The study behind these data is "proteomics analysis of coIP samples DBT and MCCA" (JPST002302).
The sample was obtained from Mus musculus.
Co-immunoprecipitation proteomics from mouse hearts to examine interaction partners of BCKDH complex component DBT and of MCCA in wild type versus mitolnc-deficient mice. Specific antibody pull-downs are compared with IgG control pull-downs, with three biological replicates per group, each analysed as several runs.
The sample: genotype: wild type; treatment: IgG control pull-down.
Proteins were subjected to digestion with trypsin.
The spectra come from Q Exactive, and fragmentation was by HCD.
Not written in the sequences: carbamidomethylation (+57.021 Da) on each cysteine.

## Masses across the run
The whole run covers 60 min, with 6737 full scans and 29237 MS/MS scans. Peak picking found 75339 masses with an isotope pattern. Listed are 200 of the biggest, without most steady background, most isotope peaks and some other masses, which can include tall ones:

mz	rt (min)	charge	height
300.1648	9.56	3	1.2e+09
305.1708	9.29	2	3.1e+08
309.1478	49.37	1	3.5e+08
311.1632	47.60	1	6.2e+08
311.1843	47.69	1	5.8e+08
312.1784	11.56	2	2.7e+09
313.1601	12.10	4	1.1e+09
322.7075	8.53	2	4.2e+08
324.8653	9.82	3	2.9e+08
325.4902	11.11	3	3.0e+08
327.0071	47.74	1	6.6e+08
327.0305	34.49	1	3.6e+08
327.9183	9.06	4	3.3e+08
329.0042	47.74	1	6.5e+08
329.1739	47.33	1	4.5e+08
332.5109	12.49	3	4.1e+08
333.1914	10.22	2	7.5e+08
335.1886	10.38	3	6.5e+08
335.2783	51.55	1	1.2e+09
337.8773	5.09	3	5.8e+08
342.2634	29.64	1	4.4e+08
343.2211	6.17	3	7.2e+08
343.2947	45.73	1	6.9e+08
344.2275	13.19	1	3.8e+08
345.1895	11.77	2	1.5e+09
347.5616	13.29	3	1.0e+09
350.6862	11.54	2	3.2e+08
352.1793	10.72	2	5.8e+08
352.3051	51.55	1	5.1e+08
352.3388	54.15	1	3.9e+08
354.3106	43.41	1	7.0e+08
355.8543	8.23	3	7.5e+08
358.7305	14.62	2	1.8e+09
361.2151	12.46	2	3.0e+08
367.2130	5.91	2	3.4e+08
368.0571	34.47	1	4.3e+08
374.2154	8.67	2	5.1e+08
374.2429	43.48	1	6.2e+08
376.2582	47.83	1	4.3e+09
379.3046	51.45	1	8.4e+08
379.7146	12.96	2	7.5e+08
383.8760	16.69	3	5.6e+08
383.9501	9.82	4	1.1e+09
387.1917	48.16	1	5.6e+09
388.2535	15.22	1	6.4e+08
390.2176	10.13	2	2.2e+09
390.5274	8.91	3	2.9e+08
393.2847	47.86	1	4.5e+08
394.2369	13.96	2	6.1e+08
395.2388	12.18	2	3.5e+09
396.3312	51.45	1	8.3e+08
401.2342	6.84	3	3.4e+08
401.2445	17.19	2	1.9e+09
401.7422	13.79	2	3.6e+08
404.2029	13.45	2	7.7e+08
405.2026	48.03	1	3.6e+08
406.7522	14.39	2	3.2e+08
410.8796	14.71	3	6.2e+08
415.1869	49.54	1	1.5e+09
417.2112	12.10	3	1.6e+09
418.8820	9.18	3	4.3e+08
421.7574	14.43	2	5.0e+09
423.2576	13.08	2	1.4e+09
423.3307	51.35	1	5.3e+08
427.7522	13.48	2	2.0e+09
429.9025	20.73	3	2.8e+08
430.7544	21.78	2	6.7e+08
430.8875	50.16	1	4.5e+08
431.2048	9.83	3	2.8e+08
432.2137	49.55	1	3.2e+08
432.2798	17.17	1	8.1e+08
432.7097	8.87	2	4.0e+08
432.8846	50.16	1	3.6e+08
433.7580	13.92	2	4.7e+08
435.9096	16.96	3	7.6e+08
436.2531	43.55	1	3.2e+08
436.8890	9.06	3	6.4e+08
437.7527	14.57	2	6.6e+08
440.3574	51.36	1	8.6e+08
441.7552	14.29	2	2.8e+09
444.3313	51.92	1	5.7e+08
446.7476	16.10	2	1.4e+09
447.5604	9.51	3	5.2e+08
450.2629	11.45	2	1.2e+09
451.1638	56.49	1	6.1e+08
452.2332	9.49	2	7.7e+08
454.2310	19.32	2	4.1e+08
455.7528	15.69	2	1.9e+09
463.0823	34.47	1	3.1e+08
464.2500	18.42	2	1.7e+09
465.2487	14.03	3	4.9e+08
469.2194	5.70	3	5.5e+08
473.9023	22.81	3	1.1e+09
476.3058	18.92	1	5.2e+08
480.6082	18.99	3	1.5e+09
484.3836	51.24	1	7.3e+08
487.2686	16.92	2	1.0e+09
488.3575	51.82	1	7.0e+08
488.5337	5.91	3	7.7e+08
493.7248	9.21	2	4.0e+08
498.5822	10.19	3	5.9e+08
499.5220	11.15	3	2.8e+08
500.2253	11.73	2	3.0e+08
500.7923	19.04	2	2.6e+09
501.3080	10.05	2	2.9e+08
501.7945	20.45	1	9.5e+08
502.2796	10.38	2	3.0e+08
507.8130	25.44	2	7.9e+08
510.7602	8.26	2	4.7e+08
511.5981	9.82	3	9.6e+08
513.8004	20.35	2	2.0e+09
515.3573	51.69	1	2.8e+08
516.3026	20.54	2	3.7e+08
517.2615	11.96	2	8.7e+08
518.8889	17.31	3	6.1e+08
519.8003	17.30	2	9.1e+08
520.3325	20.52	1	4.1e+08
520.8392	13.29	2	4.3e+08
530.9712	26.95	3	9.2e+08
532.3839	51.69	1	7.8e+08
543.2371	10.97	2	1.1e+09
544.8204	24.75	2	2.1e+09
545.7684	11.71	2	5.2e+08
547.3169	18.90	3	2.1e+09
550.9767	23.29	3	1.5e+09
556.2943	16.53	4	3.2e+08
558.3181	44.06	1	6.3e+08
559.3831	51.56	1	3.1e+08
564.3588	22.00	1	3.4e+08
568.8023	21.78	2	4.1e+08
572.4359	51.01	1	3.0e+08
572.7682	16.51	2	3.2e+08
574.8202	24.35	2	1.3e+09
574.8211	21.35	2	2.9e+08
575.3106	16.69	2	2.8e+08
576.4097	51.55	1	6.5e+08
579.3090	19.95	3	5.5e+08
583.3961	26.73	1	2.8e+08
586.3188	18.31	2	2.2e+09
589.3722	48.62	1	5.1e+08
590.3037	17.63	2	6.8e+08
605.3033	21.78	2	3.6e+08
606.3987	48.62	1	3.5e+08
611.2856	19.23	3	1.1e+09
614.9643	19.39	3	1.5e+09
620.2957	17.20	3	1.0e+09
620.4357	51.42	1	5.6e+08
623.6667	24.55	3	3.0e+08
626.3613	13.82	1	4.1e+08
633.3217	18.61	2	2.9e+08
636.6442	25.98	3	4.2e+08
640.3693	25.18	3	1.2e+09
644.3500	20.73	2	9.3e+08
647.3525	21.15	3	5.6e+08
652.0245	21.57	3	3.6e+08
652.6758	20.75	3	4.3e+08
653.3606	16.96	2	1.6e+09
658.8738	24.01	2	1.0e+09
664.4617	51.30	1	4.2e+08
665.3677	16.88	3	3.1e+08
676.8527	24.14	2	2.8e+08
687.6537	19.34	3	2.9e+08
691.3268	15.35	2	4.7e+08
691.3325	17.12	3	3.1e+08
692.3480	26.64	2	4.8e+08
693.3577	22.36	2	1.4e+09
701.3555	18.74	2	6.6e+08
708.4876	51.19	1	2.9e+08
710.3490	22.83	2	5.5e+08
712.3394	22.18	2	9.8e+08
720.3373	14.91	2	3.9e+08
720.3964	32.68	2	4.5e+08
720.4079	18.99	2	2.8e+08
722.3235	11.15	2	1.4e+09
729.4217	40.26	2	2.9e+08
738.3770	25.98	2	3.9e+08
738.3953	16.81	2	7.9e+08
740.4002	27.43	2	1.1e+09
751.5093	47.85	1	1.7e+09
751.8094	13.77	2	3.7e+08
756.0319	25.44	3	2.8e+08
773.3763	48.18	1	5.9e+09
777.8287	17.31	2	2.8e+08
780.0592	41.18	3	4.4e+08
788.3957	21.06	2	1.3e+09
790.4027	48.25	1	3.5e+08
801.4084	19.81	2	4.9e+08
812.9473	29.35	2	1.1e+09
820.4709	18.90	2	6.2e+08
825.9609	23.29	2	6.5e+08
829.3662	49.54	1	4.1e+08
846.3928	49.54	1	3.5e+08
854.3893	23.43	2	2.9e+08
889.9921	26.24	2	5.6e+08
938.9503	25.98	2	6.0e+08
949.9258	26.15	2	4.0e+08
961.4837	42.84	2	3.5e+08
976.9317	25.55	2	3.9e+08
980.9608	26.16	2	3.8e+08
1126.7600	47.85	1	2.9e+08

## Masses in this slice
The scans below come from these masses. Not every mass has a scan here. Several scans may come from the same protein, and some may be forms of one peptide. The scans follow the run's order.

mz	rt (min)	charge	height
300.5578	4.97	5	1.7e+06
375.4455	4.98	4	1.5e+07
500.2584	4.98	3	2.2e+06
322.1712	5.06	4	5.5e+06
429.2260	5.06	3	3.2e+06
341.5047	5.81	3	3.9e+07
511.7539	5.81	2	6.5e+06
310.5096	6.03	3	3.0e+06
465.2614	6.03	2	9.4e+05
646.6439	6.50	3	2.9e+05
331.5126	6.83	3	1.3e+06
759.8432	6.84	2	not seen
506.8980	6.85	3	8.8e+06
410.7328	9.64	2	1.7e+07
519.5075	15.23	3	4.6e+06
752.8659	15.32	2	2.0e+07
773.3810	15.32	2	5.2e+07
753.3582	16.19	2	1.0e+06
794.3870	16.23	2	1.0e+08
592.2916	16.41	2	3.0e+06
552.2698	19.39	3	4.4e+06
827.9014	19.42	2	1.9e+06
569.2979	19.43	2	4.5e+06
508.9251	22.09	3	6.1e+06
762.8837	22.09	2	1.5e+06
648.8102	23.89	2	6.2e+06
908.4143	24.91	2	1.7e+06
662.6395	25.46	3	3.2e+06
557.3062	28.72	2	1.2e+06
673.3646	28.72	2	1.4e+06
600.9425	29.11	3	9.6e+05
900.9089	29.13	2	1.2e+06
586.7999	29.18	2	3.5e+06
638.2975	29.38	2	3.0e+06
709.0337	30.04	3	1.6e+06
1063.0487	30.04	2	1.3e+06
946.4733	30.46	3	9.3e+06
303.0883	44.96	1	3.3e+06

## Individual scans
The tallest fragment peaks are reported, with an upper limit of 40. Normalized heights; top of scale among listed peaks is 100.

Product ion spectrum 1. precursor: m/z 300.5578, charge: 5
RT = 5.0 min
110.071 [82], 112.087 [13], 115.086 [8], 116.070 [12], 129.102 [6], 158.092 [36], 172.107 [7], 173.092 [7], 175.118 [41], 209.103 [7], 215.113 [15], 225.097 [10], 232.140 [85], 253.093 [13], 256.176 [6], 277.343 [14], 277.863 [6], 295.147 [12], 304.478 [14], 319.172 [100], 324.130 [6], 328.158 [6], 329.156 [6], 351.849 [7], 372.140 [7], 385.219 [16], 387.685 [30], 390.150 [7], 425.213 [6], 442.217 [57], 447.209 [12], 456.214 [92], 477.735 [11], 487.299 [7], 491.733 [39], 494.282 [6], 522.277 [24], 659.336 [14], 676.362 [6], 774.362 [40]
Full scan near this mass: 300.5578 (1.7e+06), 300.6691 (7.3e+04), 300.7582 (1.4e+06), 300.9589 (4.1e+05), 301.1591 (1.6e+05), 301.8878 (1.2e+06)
Peak labels: 319.172 = y3, 456.214 = b7++, 232.140 = y2, 110.071 = Imm-H, 442.217 = b12+++, 175.118 = y1, 774.362 = b6, 491.733 = b8++, 158.092 = y1-NH3, 387.685 = b6++, 522.277 = b4, 385.219 = b3, 215.113 = y2-NH3, 304.478 = b7+++, 659.336 = b5, 253.093 = internal HD, 112.087 = Imm-R-NH3, 447.209 = b7-H2O++, 225.097 = internal HD-CO, 209.103 = internal HA, 390.150 = internal HHD, 324.130 = internal DHA, 494.282 = a4, 256.176 = b2, 328.158 = b8+++
Peptide candidates:
* RVEHHDHAVVSGR - 0.99
Source protein: Apoptosis-inducing factor 1, mitochondrial (Aifm1, Q9Z0X1)

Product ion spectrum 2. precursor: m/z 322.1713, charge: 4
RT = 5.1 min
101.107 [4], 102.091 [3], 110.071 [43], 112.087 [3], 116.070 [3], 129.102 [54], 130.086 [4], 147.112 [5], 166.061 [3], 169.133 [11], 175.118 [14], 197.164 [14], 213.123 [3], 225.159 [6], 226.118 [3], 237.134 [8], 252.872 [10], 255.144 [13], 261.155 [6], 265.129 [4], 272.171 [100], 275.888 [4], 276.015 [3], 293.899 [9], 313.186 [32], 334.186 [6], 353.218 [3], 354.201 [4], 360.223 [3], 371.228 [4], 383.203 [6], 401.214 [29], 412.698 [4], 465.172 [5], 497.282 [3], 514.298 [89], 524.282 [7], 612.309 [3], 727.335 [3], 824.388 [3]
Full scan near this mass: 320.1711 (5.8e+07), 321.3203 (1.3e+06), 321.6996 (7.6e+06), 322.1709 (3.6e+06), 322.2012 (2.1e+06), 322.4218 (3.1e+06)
Peak labels: 129.102 = y1-H2O, 110.071 = Imm-H, 261.155 = y2, 147.112 = y1, 101.107 = a1, 130.086 = y1-NH3, 412.698 = y7++, 824.388 = y7, 612.309 = y5, 727.335 = y6, 360.223 = y3, 497.282 = y4
Peptide candidates:
* KPVHPN(+0.98)DHVNK - 0.99
Source protein: Fumarate hydratase, mitochondrial (Fh, P97807)

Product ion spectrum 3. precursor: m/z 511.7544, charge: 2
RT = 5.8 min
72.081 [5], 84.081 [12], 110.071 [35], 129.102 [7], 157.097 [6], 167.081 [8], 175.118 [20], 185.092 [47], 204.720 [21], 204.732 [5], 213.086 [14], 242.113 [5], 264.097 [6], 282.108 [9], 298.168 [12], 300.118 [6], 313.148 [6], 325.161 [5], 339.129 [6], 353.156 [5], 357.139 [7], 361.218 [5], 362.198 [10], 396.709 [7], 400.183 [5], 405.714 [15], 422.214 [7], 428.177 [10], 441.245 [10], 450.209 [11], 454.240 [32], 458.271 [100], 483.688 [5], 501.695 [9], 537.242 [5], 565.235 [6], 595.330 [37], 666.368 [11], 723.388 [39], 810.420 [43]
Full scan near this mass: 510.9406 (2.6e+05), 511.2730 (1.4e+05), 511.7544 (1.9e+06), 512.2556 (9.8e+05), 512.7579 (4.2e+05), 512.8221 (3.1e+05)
Peak labels: 458.271 = y4, 185.092 = a2, 810.420 = y8, 723.388 = y7, 595.330 = y5, 110.071 = Imm-H, 454.240 = y9++, 175.118 = y1, 405.714 = y8++, 213.086 = b2, 298.168 = y5++, 666.368 = y6, 450.209 = internal PSGAH, 441.245 = y4-NH3, 428.177 = b5, 362.198 = y7++, 282.108 = b3-H2O, 396.709 = y8-H2O++, 357.139 = b4, 313.148 = internal PSGA, 339.129 = b4-H2O, 565.235 = b6, 300.118 = b3, 242.113 = internal PSG, 537.242 = a6, 353.156 = internal SGAH, 400.183 = a5, 361.218 = y3, 72.081 = Imm-V
Peptide candidates:
* DPSGAHPSVR - 0.99
Source protein: KH domain-containing, RNA-binding, signal transduction-associated protein 1 (Khdrbs1, Q60749)

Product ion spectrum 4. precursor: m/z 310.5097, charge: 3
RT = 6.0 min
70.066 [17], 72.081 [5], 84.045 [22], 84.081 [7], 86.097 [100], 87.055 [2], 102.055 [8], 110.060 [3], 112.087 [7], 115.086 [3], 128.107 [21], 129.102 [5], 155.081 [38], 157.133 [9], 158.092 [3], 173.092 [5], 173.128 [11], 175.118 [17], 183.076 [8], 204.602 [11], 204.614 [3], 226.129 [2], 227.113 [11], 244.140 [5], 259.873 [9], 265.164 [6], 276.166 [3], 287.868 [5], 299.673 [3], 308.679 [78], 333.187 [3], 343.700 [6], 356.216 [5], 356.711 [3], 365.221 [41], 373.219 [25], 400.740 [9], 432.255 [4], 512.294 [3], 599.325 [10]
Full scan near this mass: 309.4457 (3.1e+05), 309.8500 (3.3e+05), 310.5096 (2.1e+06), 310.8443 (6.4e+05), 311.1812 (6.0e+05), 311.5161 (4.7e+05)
Peak labels: 86.097 = Imm-L/I, 308.679 = y5++, 365.221 = y6++, 373.219 = y3, 84.045 = Imm-E-H2O, 70.066 = Imm-P, 175.118 = y1, 599.325 = y5-NH3, 400.740 = y7++, 183.076 = b2-H2O, 102.055 = a1, 112.087 = Imm-R-NH3, 265.164 = y4++, 173.092 = a2, 356.216 = y6-H2O++, 244.140 = internal SR, 276.166 = y2, 356.711 = y6-NH3++, 158.092 = y1-NH3, 512.294 = y4-NH3, 299.673 = y5-H2O++, 226.129 = internal SR-H2O
Peptide candidates:
* EALSRPTR - 0.99
Source protein: Alpha-1-syntrophin (Snta1, Q61234)

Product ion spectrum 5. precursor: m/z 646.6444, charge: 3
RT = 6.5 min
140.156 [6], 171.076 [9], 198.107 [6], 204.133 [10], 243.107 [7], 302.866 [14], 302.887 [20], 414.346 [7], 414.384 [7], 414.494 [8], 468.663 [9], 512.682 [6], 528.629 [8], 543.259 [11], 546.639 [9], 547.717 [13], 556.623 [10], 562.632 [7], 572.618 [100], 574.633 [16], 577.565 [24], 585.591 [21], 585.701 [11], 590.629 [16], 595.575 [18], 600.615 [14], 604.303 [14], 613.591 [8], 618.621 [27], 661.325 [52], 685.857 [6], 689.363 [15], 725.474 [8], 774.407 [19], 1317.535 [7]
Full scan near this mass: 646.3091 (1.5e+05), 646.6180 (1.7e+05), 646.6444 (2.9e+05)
Peak labels: 661.325 = y7, 774.407 = y8, 604.303 = y6, 543.259 = b6, 204.133 = y2, 243.107 = b3
Peptide candidates:
* GGQSGRPSM(+15.99)TSTIGSNAQGK isolated at M+1 - 0.80
* GGQSGRP(+15.99)SMTSTIGSNAQGK isolated at M+1 - 0.10
Source protein: Coiled-coil domain-containing protein 9B (Ccdc9b, A3KGF9)

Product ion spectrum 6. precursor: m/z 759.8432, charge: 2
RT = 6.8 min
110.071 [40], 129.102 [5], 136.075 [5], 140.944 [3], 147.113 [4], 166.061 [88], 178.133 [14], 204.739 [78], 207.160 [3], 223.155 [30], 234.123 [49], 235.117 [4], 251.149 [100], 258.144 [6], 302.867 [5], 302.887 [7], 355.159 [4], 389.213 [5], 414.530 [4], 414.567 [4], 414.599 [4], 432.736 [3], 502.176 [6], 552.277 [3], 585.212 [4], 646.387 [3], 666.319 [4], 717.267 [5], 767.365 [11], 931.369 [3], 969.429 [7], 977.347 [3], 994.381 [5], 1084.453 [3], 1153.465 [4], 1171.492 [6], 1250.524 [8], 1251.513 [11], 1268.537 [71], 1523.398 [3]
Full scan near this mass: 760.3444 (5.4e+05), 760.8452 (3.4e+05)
Peak labels: 251.149 = b2, 1268.537 = y11, 110.071 = Imm-H, 223.155 = a2, 767.365 = y6, 1251.513 = y11-NH3, 1250.524 = y11-H2O, 969.429 = y8, 1171.492 = y10, 258.144 = y2-NH3, 502.176 = internal PSDSD, 389.213 = y3, 136.075 = Imm-Y, 129.102 = y1-H2O, 1153.465 = y10-H2O, 235.117 = internal HP, 147.113 = y1, 666.319 = y5, 1084.453 = y9, 552.277 = y4
Peptide candidates:
* IHPSDSDTNYNQK - 0.99
Source protein: Ig heavy chain V region 102 (P01750)

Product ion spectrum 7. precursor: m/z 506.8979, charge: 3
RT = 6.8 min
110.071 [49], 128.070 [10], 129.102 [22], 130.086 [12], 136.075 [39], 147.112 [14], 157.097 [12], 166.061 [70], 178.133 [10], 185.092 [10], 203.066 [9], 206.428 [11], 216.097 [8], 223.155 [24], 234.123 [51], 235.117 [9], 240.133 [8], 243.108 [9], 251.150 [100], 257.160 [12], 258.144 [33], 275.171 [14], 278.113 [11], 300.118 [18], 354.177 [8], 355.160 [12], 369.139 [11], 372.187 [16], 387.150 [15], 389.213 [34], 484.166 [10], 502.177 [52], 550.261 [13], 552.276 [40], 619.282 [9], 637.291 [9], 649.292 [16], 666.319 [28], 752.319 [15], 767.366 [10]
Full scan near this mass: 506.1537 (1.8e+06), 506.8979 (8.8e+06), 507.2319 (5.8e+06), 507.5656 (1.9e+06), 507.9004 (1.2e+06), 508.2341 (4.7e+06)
The same neutral mass as scan 6, in a different charge state and at about the same time. Shared peaks include that scan's b2, y1, y3, y4, y5 and y6.
Peak labels: 251.150 = b2, 502.177 = internal PSDSD, 110.071 = Imm-H, 552.276 = y4, 136.075 = Imm-Y, 389.213 = y3, 258.144 = y2-NH3, 666.319 = y5, 223.155 = a2, 129.102 = y1-H2O, 300.118 = internal PSD, 649.292 = y5-NH3, 372.187 = y3-NH3, 752.319 = b7, 387.150 = internal PSDS, 147.112 = y1, 275.171 = y2, 550.261 = b5, 257.160 = y2-H2O, 157.097 = internal PS-CO, 130.086 = y1-NH3, 278.113 = internal NY, 185.092 = internal PS, 767.366 = y6, 619.282 = b6-H2O, 235.117 = internal HP, 637.291 = b6, 243.108 = internal NQ, 203.066 = internal SD, 216.097 = internal TN
Peptide candidates:
* IHPSDSDTNYNQK - 0.99
Source protein: Ig heavy chain V region 102 (P01750)

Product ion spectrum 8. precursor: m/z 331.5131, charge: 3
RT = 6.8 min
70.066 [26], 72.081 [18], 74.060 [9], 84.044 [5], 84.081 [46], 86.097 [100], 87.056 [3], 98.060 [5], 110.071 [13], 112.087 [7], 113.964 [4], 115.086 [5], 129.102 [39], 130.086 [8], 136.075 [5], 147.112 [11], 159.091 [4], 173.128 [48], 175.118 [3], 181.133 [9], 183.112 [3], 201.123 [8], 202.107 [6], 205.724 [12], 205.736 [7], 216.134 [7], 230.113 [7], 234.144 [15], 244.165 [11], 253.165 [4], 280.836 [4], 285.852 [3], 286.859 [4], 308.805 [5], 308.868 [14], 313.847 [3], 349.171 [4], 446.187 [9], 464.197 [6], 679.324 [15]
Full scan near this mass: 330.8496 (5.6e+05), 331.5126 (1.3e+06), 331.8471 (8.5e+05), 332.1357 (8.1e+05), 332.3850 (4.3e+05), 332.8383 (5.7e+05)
Peak labels: 86.097 = Imm-L/I, 173.128 = a2, 84.081 = Imm-K-NH3, 129.102 = y1-H2O, 679.324 = y6, 234.144 = y2, 147.112 = y1, 74.060 = y1++, 446.187 = y4-H2O, 201.123 = b2, 130.086 = y1-NH3, 216.134 = y2-H2O, 464.197 = y4, 349.171 = y3, 183.112 = b2-H2O
Peptide candidates:
* LSISKDN(+0.98)SK - 0.99
Source protein: Igh protein (Igh, Q91X92) (or a close relative)

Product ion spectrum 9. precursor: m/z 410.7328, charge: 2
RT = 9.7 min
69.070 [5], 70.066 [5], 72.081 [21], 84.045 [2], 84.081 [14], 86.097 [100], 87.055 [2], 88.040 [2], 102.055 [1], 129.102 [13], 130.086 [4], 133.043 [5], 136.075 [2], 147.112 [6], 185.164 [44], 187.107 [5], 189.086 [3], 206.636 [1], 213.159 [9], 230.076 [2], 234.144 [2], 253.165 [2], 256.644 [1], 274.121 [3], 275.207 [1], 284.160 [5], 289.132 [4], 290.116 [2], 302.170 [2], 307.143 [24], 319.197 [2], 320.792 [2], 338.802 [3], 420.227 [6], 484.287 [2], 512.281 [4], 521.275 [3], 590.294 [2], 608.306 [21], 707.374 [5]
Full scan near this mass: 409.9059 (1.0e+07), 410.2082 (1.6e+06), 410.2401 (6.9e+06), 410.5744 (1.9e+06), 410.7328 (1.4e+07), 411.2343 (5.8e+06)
Peak labels: 86.097 = Imm-L/I, 185.164 = a2, 307.143 = y2, 72.081 = Imm-V, 608.306 = y5, 84.081 = Imm-K-NH3, 129.102 = y1-H2O, 213.159 = b2, 420.227 = y3, 147.112 = y1, 284.160 = internal STL-H2O, 133.043 = Imm-C(cam), 187.107 = internal VS, 707.374 = y6, 130.086 = y1-NH3, 289.132 = y2-H2O, 189.086 = internal ST, 521.275 = y4, 274.121 = internal LC, 302.170 = internal STL, 290.116 = y2-NH3, 590.294 = y5-H2O
Peptide candidates:
* IVSTLCK - 0.99
Source protein: Atypical kinase COQ8A, mitochondrial (Coq8a, Q60936)

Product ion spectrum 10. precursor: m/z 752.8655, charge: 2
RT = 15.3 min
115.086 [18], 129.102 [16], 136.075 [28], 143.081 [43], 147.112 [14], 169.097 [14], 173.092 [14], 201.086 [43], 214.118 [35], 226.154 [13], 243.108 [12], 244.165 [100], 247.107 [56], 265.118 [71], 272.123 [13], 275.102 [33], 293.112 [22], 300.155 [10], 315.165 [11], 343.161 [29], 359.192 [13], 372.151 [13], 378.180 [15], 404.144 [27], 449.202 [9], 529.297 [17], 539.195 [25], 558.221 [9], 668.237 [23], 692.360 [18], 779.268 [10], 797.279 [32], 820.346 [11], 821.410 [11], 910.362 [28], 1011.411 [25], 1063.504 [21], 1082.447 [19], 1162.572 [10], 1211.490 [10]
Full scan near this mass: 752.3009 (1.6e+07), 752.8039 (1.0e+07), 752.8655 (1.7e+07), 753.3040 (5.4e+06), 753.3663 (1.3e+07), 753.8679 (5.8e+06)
Peak labels: 244.165 = y2, 143.081 = b2, 214.118 = b3, 343.161 = b4, 136.075 = Imm-Y, 1063.504 = y9, 115.086 = a2, 692.360 = y6, 529.297 = y5, 129.102 = y1-H2O, 147.112 = y1, 226.154 = y2-H2O, 372.151 = internal NQE, 272.123 = internal AAE, 359.192 = y3, 821.410 = y7, 315.165 = a4, 300.155 = internal AEV, 1162.572 = y10, 449.202 = internal YGLD
Peptide candidates:
* AAAEVNQEYGLDPK - 0.99
Source protein: Fumarate hydratase, mitochondrial (Fh, P97807)

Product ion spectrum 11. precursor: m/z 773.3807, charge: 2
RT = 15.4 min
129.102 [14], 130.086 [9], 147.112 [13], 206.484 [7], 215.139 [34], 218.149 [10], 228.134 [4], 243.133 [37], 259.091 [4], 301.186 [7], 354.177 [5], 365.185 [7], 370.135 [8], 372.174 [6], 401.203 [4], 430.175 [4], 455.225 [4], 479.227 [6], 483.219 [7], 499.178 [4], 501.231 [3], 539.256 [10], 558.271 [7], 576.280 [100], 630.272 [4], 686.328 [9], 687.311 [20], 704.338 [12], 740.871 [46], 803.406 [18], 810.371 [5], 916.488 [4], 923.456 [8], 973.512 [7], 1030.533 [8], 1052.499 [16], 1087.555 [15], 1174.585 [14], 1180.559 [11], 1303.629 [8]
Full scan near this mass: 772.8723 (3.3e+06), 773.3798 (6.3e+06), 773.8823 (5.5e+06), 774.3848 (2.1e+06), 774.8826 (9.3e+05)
Peak labels: 576.280 = y6, 243.133 = b2, 215.139 = a2, 687.311 = y7-NH3, 803.406 = y8, 1087.555 = y12, 129.102 = y1-H2O, 1174.585 = y13, 147.112 = y1, 704.338 = y7, 130.086 = y1-NH3, 686.328 = y7-H2O, 1030.533 = y11, 1303.629 = y14, 365.185 = y3, 973.512 = y10, 558.271 = y6-H2O, 372.174 = b3, 479.227 = y5, 916.488 = y9, 259.091 = internal EE, 430.175 = internal PGGSM, 228.134 = internal VQ, 630.272 = b7
Peptide candidates:
* LEESGGGLVQPGGSMK - 0.60
* IEESGGGLVQPGGSMK - 0.35
Source protein: Igh protein (Igh, Q6PIP8)

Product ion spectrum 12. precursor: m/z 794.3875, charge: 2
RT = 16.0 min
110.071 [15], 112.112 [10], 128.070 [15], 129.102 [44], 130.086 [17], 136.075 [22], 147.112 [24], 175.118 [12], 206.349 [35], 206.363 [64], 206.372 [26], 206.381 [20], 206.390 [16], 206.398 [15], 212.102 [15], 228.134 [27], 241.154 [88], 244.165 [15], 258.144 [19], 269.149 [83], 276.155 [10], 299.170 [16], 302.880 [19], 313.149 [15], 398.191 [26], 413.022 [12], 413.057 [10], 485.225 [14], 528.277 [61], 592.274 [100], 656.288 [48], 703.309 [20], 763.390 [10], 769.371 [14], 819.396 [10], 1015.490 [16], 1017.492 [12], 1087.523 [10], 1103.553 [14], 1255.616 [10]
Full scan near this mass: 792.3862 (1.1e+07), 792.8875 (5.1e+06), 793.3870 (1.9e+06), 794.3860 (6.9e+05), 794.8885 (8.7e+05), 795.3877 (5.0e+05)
Peak labels: 592.274 = y6, 241.154 = a2, 269.149 = b2, 656.288 = b7, 129.102 = y1-H2O, 228.134 = internal VQ, 398.191 = b3, 147.112 = y1, 703.309 = y7-NH3, 130.086 = y1-NH3, 485.225 = b4, 769.371 = b8, 1103.553 = y12, 112.112 = a1, 819.396 = y8
Peptide candidates:
* (+26.02)-LEESGGGLVQP(+15.99)GGSMK - 0.35
* (+26.02)-LEESGGGLVQPGGSM(+15.99)K - 0.05
Source protein: Igh protein (Igh, Q6PIP8), if the peptide is right

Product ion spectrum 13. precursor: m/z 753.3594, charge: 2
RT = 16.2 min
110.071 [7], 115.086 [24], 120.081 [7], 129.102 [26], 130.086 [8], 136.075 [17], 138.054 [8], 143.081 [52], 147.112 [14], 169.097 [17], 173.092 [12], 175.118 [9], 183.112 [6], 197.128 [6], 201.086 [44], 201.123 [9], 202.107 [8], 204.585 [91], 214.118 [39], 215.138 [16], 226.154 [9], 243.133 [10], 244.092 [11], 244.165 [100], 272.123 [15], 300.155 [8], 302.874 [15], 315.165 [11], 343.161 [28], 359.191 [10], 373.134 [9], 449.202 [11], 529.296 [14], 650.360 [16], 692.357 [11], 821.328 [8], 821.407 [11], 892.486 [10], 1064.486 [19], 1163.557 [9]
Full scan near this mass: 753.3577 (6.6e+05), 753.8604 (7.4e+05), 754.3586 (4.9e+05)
Against scan 10, this peptide measures about 0.99 Da heavier. Recurring here: that scan's b3, b4, y1, y2, y3, y5, y6 and y7. Moved by the same mass: scan 10's y9 to 1064.486, y10 to 1163.557.
Peak labels: 244.165 = y2, 143.081 = b2, 201.086 = internal AE, 214.118 = b3, 343.161 = b4, 129.102 = y1-H2O, 115.086 = a2, 1064.486 = y9, 136.075 = Imm-Y, 272.123 = internal AAE, 529.296 = y5, 147.112 = y1, 173.092 = internal AE-CO, 821.407 = y7, 449.202 = internal YGLD, 315.165 = a4, 692.357 = y6, 244.092 = internal N(+0.98)Q, 359.191 = y3, 1163.557 = y10, 226.154 = y2-H2O, 373.134 = internal N(+0.98)QE, 300.155 = internal AEV, 130.086 = y1-NH3
Peptide candidates:
* AAAEVN(+0.98)QEYGLDPK - 0.55
* AAAEVNQ(+0.98)EYGLDPK - 0.45
Source protein: Fumarate hydratase, mitochondrial (Fh, P97807)

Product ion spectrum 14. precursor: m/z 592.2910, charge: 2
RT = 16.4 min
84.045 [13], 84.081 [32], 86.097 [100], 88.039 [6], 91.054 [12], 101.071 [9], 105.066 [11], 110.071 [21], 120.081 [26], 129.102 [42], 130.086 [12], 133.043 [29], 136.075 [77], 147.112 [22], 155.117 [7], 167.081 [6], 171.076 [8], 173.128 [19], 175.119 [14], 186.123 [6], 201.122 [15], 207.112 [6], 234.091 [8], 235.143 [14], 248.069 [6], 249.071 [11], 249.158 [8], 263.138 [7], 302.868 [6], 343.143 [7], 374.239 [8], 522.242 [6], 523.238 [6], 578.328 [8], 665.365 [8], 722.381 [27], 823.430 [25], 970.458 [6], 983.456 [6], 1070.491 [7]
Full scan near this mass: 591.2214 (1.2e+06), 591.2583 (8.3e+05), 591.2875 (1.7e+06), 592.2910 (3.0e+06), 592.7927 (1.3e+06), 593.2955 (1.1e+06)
Peak labels: 86.097 = Imm-L/I, 129.102 = y1-H2O, 84.081 = Imm-K-NH3, 133.043 = Imm-C(cam), 722.381 = y7, 120.081 = Imm-F, 823.430 = y8, 147.112 = y1, 173.128 = a2, 201.122 = b2, 130.086 = y1-NH3, 578.328 = y5, 374.239 = y3, 665.365 = y6, 343.143 = b3-H2O, 1070.491 = y10, 248.069 = internal SC, 983.456 = y9
Peptide candidates:
* LSCTGSGFNIK - 0.99
Source protein: IgG1 heavy chain VDJ region (X5J542)

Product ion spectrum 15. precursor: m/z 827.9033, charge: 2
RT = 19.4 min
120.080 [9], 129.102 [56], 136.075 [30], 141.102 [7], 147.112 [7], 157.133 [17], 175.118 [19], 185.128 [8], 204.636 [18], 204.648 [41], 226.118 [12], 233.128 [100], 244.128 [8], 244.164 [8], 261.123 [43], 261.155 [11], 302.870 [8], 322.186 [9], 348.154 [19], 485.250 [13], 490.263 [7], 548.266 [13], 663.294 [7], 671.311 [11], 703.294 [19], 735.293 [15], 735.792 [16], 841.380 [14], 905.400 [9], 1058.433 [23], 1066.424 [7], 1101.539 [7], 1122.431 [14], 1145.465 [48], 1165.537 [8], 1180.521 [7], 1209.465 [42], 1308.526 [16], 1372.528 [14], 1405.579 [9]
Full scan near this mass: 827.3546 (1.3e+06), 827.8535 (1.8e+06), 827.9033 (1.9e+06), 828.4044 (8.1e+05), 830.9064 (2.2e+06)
Peak labels: 129.102 = y1-H2O, 548.266 = y5, 261.155 = y2, 120.080 = Imm-F, 1165.537 = y10, 244.128 = y2-NH3, 490.263 = b4, 663.294 = y6, 1101.539 = y10-CH4SO, 147.112 = y1
Peptide candidates:
* VDKFM(+15.99)IELDGTENK - 0.90
Source protein: Beta-enolase (Eno3, P21550)

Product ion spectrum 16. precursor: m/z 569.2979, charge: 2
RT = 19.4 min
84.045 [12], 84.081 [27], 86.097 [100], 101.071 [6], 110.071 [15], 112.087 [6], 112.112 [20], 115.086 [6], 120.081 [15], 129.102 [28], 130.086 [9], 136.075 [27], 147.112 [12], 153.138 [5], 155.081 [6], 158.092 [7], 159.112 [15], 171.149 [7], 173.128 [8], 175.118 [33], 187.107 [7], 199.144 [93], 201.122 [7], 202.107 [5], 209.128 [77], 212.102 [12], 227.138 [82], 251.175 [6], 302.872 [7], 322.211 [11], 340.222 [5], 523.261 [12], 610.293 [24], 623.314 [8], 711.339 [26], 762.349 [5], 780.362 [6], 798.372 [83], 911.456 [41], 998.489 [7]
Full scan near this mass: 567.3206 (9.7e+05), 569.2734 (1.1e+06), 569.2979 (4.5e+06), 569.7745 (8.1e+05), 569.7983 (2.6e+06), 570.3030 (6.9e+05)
Peak labels: 86.097 = Imm-L/I, 199.144 = a2, 798.372 = y8, 227.138 = b2, 209.128 = b2-H2O, 911.456 = y9, 175.118 = y1, 711.339 = y7, 610.293 = y6, 112.112 = a1, 120.081 = Imm-F, 523.261 = y5, 322.211 = b3-H2O, 173.128 = internal SI-CO, 998.489 = y10, 158.092 = y1-NH3, 201.122 = internal SI, 780.362 = y8-H2O, 112.087 = Imm-R-NH3, 340.222 = b3
Peptide candidates:
* (+26.02)-ISISTSGGSFR - 0.85
Source protein: Keratin, type II cytoskeletal 5 (KRT5, P13647, Homo sapiens) (or a close relative), a common contaminant

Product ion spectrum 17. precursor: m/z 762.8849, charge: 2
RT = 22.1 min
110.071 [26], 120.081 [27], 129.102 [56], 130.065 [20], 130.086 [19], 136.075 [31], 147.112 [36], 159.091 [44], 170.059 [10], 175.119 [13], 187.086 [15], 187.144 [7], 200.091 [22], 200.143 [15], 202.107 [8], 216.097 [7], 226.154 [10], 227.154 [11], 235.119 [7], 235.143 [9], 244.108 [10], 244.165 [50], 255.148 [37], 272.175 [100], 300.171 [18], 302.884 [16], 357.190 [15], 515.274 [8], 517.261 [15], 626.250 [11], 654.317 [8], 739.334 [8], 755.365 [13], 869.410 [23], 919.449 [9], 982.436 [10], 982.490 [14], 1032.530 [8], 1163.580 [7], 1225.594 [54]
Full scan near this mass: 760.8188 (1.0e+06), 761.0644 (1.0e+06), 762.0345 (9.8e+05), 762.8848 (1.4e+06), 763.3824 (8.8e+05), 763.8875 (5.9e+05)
Peak labels: 272.175 = a2, 129.102 = y1-H2O, 1225.594 = y11, 244.165 = y2, 159.091 = Imm-W, 147.112 = y1, 110.071 = Imm-H, 869.410 = y8, 130.086 = y1-NH3, 300.171 = b2, 357.190 = b3, 517.261 = y5, 982.490 = y9, 755.365 = y7, 244.108 = internal GW, 226.154 = y2-H2O, 654.317 = y6, 216.097 = internal NT
Peptide candidates:
* WIGWINTHSGEPK - 0.99
Source protein: Immunoglobulin heavy variable 9-4 (Ighv9-4, A0A0A6YWH6)

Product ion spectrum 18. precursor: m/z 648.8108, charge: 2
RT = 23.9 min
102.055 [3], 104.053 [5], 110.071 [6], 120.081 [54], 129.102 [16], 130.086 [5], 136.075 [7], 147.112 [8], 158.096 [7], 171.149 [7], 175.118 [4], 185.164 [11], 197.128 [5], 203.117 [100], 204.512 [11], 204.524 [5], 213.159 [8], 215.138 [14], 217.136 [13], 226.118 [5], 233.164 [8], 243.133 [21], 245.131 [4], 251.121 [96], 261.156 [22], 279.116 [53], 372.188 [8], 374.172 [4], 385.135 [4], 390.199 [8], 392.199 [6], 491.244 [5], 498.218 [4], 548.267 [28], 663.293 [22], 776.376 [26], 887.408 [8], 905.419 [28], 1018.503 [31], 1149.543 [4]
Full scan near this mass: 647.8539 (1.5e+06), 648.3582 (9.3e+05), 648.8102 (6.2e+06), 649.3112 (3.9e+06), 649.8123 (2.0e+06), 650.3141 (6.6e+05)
Relative to scan 15, this peptide measures about 358.18 Da lighter. Recurring here: that scan's y1, y2, y5 and y6.
Peak labels: 251.121 = a2, 120.081 = Imm-F, 279.116 = b2, 1018.503 = y9, 905.419 = y8, 548.267 = y5, 776.376 = y7, 261.156 = y2, 663.293 = y6, 243.133 = internal IE, 129.102 = y1-H2O, 215.138 = internal IE-CO, 217.136 = internal MI-CO, 887.408 = y8-H2O, 147.112 = y1, 390.199 = y3, 372.188 = y3-H2O, 392.199 = b3, 104.053 = Imm-M, 130.086 = y1-NH3, 491.244 = y4, 1149.543 = y10, 245.131 = internal MI, 374.172 = internal MIE, 102.055 = Imm-E
Peptide candidates:
* FMIELDGTENK - 0.99
Source protein: Beta-enolase (Eno3, P21550)

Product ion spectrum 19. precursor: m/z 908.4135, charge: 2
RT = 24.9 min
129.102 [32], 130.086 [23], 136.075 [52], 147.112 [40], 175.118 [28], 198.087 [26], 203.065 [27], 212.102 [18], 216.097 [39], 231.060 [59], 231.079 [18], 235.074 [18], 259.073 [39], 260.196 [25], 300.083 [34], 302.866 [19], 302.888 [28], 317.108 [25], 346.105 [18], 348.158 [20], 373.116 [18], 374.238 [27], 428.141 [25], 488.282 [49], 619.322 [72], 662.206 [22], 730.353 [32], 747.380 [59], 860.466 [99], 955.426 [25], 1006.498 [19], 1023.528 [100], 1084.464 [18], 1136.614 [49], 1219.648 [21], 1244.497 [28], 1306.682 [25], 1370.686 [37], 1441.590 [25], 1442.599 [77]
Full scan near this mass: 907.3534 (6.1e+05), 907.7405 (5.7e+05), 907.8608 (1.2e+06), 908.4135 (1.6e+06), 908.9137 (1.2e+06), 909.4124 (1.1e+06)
Peak labels: 1023.528 = y8, 860.466 = y7, 1442.599 = b12, 619.322 = y5, 231.060 = b2, 747.380 = y6, 136.075 = Imm-Y, 488.282 = y4, 1136.614 = y9, 147.112 = y1, 216.097 = internal SQ, 1370.686 = y11, 300.083 = b3-H2O, 730.353 = y6-NH3, 129.102 = y1-H2O, 374.238 = y3, 203.065 = a2, 198.087 = internal SQ-H2O, 260.196 = y2, 428.141 = b4-H2O, 1306.682 = y11-CH4SO, 130.086 = y1-NH3, 662.206 = b6-H2O, 1219.648 = y10-CH4SO, 348.158 = internal SM(+15.99)L, 1006.498 = y8-NH3, 235.074 = internal SM(+15.99)
Peptide candidates:
* DDSQSM(+15.99)LYLQMNNLK - 0.99
Source protein: Igh protein (Igh, Q66K04)

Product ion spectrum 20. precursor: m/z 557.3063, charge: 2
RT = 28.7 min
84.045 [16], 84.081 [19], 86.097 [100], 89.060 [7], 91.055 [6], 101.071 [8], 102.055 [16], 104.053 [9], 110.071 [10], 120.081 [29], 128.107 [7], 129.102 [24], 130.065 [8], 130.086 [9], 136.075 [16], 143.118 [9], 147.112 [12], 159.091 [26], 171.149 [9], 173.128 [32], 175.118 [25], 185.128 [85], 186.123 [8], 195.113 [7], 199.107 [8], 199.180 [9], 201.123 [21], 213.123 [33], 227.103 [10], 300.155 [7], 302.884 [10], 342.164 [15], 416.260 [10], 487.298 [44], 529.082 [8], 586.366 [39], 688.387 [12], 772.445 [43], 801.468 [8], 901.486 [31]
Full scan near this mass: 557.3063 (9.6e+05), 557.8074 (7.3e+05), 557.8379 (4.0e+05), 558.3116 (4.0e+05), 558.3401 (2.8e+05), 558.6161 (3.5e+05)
Peak labels: 86.097 = Imm-L/I, 185.128 = a2, 487.298 = y4, 772.445 = y6, 586.366 = y5, 213.123 = b2, 901.486 = y7, 159.091 = Imm-W, 175.118 = y1, 102.055 = Imm-E, 84.045 = Imm-E-H2O, 342.164 = b3, 416.260 = y3, 101.071 = Imm-Q, 195.113 = b2-H2O
Peptide candidates:
* (+42.01)-GLEWVAQIR - 0.85
Source protein: Igh protein (Igh, Q6PIP8)

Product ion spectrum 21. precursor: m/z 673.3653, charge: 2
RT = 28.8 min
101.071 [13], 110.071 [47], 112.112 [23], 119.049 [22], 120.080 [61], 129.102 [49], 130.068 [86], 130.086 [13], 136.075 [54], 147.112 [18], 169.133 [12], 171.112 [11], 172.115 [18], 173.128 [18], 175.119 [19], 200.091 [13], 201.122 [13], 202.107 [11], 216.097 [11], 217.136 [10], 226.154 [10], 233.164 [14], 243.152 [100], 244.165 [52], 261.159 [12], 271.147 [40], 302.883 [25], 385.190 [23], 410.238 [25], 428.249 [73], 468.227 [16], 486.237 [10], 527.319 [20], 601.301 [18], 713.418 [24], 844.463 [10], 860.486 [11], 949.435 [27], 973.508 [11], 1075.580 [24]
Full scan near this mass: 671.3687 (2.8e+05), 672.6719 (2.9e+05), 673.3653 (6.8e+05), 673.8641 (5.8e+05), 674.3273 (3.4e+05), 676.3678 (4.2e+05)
Peak labels: 243.152 = a2, 428.249 = y4, 120.080 = Imm-F, 244.165 = y2, 129.102 = y1-H2O, 271.147 = b2, 410.238 = y4-H2O, 1075.580 = y10, 713.418 = y7, 385.190 = b3, 112.112 = a1, 527.319 = y5, 147.112 = y1, 468.227 = b4-H2O, 130.086 = y1-NH3, 216.097 = internal NT, 860.486 = y8, 486.237 = b4, 226.154 = y2-H2O
Peptide candidates:
* (+26.02)-IMNTFSVVPSPK - 0.90
Source protein: Tubulin beta-4B chain (Tubb4b, P68372) (or a close relative)

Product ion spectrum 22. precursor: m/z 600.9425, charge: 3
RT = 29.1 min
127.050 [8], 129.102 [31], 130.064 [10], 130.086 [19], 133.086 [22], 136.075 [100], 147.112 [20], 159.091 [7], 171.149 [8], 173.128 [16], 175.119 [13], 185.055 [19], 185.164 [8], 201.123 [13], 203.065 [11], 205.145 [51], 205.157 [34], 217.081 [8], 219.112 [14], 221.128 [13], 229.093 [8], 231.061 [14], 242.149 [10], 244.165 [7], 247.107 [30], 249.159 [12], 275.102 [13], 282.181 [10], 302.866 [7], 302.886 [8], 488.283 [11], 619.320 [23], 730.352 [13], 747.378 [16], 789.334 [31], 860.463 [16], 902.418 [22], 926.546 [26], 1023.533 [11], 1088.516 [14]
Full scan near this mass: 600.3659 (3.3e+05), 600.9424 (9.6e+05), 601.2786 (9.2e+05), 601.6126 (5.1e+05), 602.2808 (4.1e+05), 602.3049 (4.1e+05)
Peak labels: 136.075 = Imm-Y, 129.102 = y1-H2O, 619.320 = y5, 147.112 = y1, 130.086 = y1-NH3, 860.463 = y7, 747.378 = y6, 231.061 = b2, 730.352 = y6-NH3, 1023.533 = y8, 488.283 = y4, 203.065 = a2
Peptide candidates:
* DDSESMLYLQMNNLK - 0.99
Source protein: Igh protein (Igh, Q66K04) (or a close relative)

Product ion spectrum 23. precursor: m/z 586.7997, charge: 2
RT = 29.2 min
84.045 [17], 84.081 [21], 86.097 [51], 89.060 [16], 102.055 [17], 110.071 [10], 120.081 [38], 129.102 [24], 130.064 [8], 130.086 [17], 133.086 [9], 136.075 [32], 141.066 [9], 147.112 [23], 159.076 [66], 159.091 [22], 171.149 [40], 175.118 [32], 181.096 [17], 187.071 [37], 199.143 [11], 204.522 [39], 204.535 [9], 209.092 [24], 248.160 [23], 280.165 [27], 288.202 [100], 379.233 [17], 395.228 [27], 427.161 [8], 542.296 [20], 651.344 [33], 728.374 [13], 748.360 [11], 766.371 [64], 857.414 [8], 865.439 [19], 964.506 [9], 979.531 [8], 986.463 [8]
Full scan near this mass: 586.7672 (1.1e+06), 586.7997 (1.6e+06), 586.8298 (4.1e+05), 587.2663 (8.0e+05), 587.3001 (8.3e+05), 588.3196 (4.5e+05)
Peak labels: 288.202 = y2, 766.371 = y6, 86.097 = Imm-L/I, 171.149 = internal VV-CO, 120.081 = Imm-F, 651.344 = y5, 175.118 = y1, 280.165 = a3, 209.092 = b2, 865.439 = y7, 84.045 = a1, 181.096 = a2, 199.143 = internal VV, 748.360 = y6-H2O, 964.506 = y8
Peptide candidates:
* (-17.03)-QPVVDTFDIR - 0.99
Source protein: Histone-arginine methyltransferase CARM1 (Carm1, Q9WVG6)

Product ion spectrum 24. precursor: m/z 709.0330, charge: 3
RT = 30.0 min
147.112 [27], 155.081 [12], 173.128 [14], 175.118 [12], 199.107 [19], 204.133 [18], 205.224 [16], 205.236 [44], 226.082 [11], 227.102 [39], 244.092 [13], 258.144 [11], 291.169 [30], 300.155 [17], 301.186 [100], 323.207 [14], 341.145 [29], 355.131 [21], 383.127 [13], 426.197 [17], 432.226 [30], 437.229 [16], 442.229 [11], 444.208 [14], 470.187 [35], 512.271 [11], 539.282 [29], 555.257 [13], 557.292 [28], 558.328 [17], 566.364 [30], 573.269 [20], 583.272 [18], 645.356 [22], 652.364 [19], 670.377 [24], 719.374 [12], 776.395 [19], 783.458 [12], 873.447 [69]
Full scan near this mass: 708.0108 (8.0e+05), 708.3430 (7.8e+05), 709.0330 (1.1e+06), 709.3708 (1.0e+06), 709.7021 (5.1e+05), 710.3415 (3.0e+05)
Peak labels: 301.186 = y3, 873.447 = y9, 227.102 = internal PE, 470.187 = internal PENE, 432.226 = y4, 341.145 = internal PEN, 539.282 = b6-H2O, 557.292 = b6, 147.112 = y1, 670.377 = b7, 573.269 = internal PGSSIM, 199.107 = internal PE-CO, 652.364 = b7-H2O, 776.395 = y8, 204.133 = y2, 300.155 = internal LGE, 426.197 = b5-H2O, 437.229 = y9++, 444.208 = b5, 244.092 = internal EN, 155.081 = internal PG, 783.458 = b8, 719.374 = y7, 442.229 = internal PGSSI, 226.082 = internal EN-H2O, 258.144 = b3
Peptide candidates:
* SGLGELILPENEPGSSIMPGK - 0.99
Source protein: Fumarate hydratase, mitochondrial (Fh, P97807)

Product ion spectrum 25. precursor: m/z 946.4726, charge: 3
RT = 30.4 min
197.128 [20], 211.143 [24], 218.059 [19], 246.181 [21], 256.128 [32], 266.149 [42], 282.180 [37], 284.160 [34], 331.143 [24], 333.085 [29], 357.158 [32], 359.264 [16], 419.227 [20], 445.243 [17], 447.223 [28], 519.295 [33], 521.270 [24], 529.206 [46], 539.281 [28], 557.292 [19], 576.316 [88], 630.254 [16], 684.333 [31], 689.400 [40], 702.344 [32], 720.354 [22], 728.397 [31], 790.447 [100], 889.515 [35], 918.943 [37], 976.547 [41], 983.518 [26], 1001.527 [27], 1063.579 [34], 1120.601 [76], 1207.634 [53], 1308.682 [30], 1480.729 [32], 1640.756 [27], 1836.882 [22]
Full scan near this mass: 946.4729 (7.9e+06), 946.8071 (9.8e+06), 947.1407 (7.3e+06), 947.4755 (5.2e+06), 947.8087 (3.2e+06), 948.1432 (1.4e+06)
Peak labels: 790.447 = y7, 576.316 = y5, 1120.601 = y11, 1207.634 = y12, 529.206 = internal PVCGD, 266.149 = internal PSV-H2O, 976.547 = y9, 689.400 = y6, 282.180 = internal PLA, 918.943 = y18++, 889.515 = y8, 1063.579 = y10, 284.160 = internal PSV, 519.295 = y4, 702.344 = b7-H2O, 256.128 = b3-H2O, 357.158 = internal PVC, 1480.729 = y15, 1308.682 = y13, 333.085 = internal CGD, 447.223 = internal PSVY, 539.281 = b6-H2O, 1640.756 = y16, 1001.527 = b10, 983.518 = b10-H2O, 331.143 = internal LGC, 211.143 = internal PL, 1836.882 = y18, 720.354 = b7, 246.181 = y2, 197.128 = internal PV, 557.292 = b6, 218.059 = internal CG, 445.243 = internal YPLA, 359.264 = y3, 630.254 = internal PVCGDT
Peptide candidates:
* TTAPSVYPLAPVCGDTSGSSVTLGCLVK - 0.75

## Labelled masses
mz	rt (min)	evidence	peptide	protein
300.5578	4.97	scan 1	RVEHHDHAVVSGR	Aifm1
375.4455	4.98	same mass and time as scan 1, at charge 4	RVEHHDHAVVSGR	Aifm1
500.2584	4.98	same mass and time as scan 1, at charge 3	RVEHHDHAVVSGR	Aifm1
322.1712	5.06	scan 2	KPVHPN(+0.98)DHVNK	Fh
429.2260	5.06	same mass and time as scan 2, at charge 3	KPVHPN(+0.98)DHVNK	Fh
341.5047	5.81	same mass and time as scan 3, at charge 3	DPSGAHPSVR	Khdrbs1
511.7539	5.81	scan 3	DPSGAHPSVR	Khdrbs1
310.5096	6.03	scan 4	EALSRPTR	Snta1
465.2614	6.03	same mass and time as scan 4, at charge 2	EALSRPTR	Snta1
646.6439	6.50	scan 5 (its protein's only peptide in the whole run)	GGQSGRPSM(+15.99)TSTIGSNAQGK isolated at M+1 (site uncertain)	Ccdc9b (rests on one peptide)
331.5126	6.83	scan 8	LSISKDN(+0.98)SK	Igh (or a close relative)
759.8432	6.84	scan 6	IHPSDSDTNYNQK	Ig heavy chain V region 102 (P01750)
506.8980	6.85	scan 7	IHPSDSDTNYNQK	Ig heavy chain V region 102 (P01750)
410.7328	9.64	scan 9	IVSTLCK	Coq8a
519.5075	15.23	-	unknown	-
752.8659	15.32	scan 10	AAAEVNQEYGLDPK	Fh
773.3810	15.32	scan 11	LEESGGGLVQPGGSMK (I or L uncertain)	Igh
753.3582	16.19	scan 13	AAAEVN(+0.98)QEYGLDPK (site uncertain)	Fh
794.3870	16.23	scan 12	(+26.02)-LEESGGGLVQP(+15.99)GGSMK (only a guess)	Igh, if the peptide is right
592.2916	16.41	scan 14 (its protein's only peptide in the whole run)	LSCTGSGFNIK	IgG1 heavy chain VDJ region (X5J542) (rests on one peptide)
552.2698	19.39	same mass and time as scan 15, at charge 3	VDKFM(+15.99)IELDGTENK	Eno3
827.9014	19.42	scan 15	VDKFM(+15.99)IELDGTENK	Eno3
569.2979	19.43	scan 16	(+26.02)-ISISTSGGSFR	KRT5 of Homo sapiens (or a close relative), a contaminant
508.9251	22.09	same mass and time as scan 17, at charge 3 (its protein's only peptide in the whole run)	WIGWINTHSGEPK	Ighv9-4 (rests on one peptide)
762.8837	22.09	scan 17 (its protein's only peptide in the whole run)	WIGWINTHSGEPK	Ighv9-4 (rests on one peptide)
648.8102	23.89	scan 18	FMIELDGTENK	Eno3
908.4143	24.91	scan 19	DDSQSM(+15.99)LYLQMNNLK	Igh
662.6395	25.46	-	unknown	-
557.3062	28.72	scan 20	(+42.01)-GLEWVAQIR	Igh
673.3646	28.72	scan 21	(+26.02)-IMNTFSVVPSPK	Tubb4b (or a close relative)
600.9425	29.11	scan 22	DDSESMLYLQMNNLK	Igh (or a close relative)
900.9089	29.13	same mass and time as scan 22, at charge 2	DDSESMLYLQMNNLK	Igh (or a close relative)
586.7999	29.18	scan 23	(-17.03)-QPVVDTFDIR	Carm1
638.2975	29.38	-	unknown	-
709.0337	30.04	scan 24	SGLGELILPENEPGSSIMPGK	Fh
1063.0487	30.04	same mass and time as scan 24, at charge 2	SGLGELILPENEPGSSIMPGK	Fh
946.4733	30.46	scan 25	TTAPSVYPLAPVCGDTSGSSVTLGCLVK (uncertain)	-
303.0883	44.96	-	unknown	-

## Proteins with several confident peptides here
- Scans 2, 10, 13 and 24: 3 peptides of Fumarate hydratase, mitochondrial (Fh, P97807). These scans cover residues 99-112, 170-180 and 348-368 of its 507 residues.
- Scans 11 and 20: 2 peptides of Igh protein (Igh, Q6PIP8). These scans cover residues 23-38 and 63-71 of its 464 residues. Scan 12 may belong here too.
- Scans 15 and 18: 2 peptides of Beta-enolase (Eno3, P21550). These scans cover residues 90-103 of its 434 residues.
- Scans 19 and 22: 2 peptides of Igh protein (Igh, Q66K04). These scans cover residues 94-108 of its 471 residues. 1 of the peptides could also come from a close relative.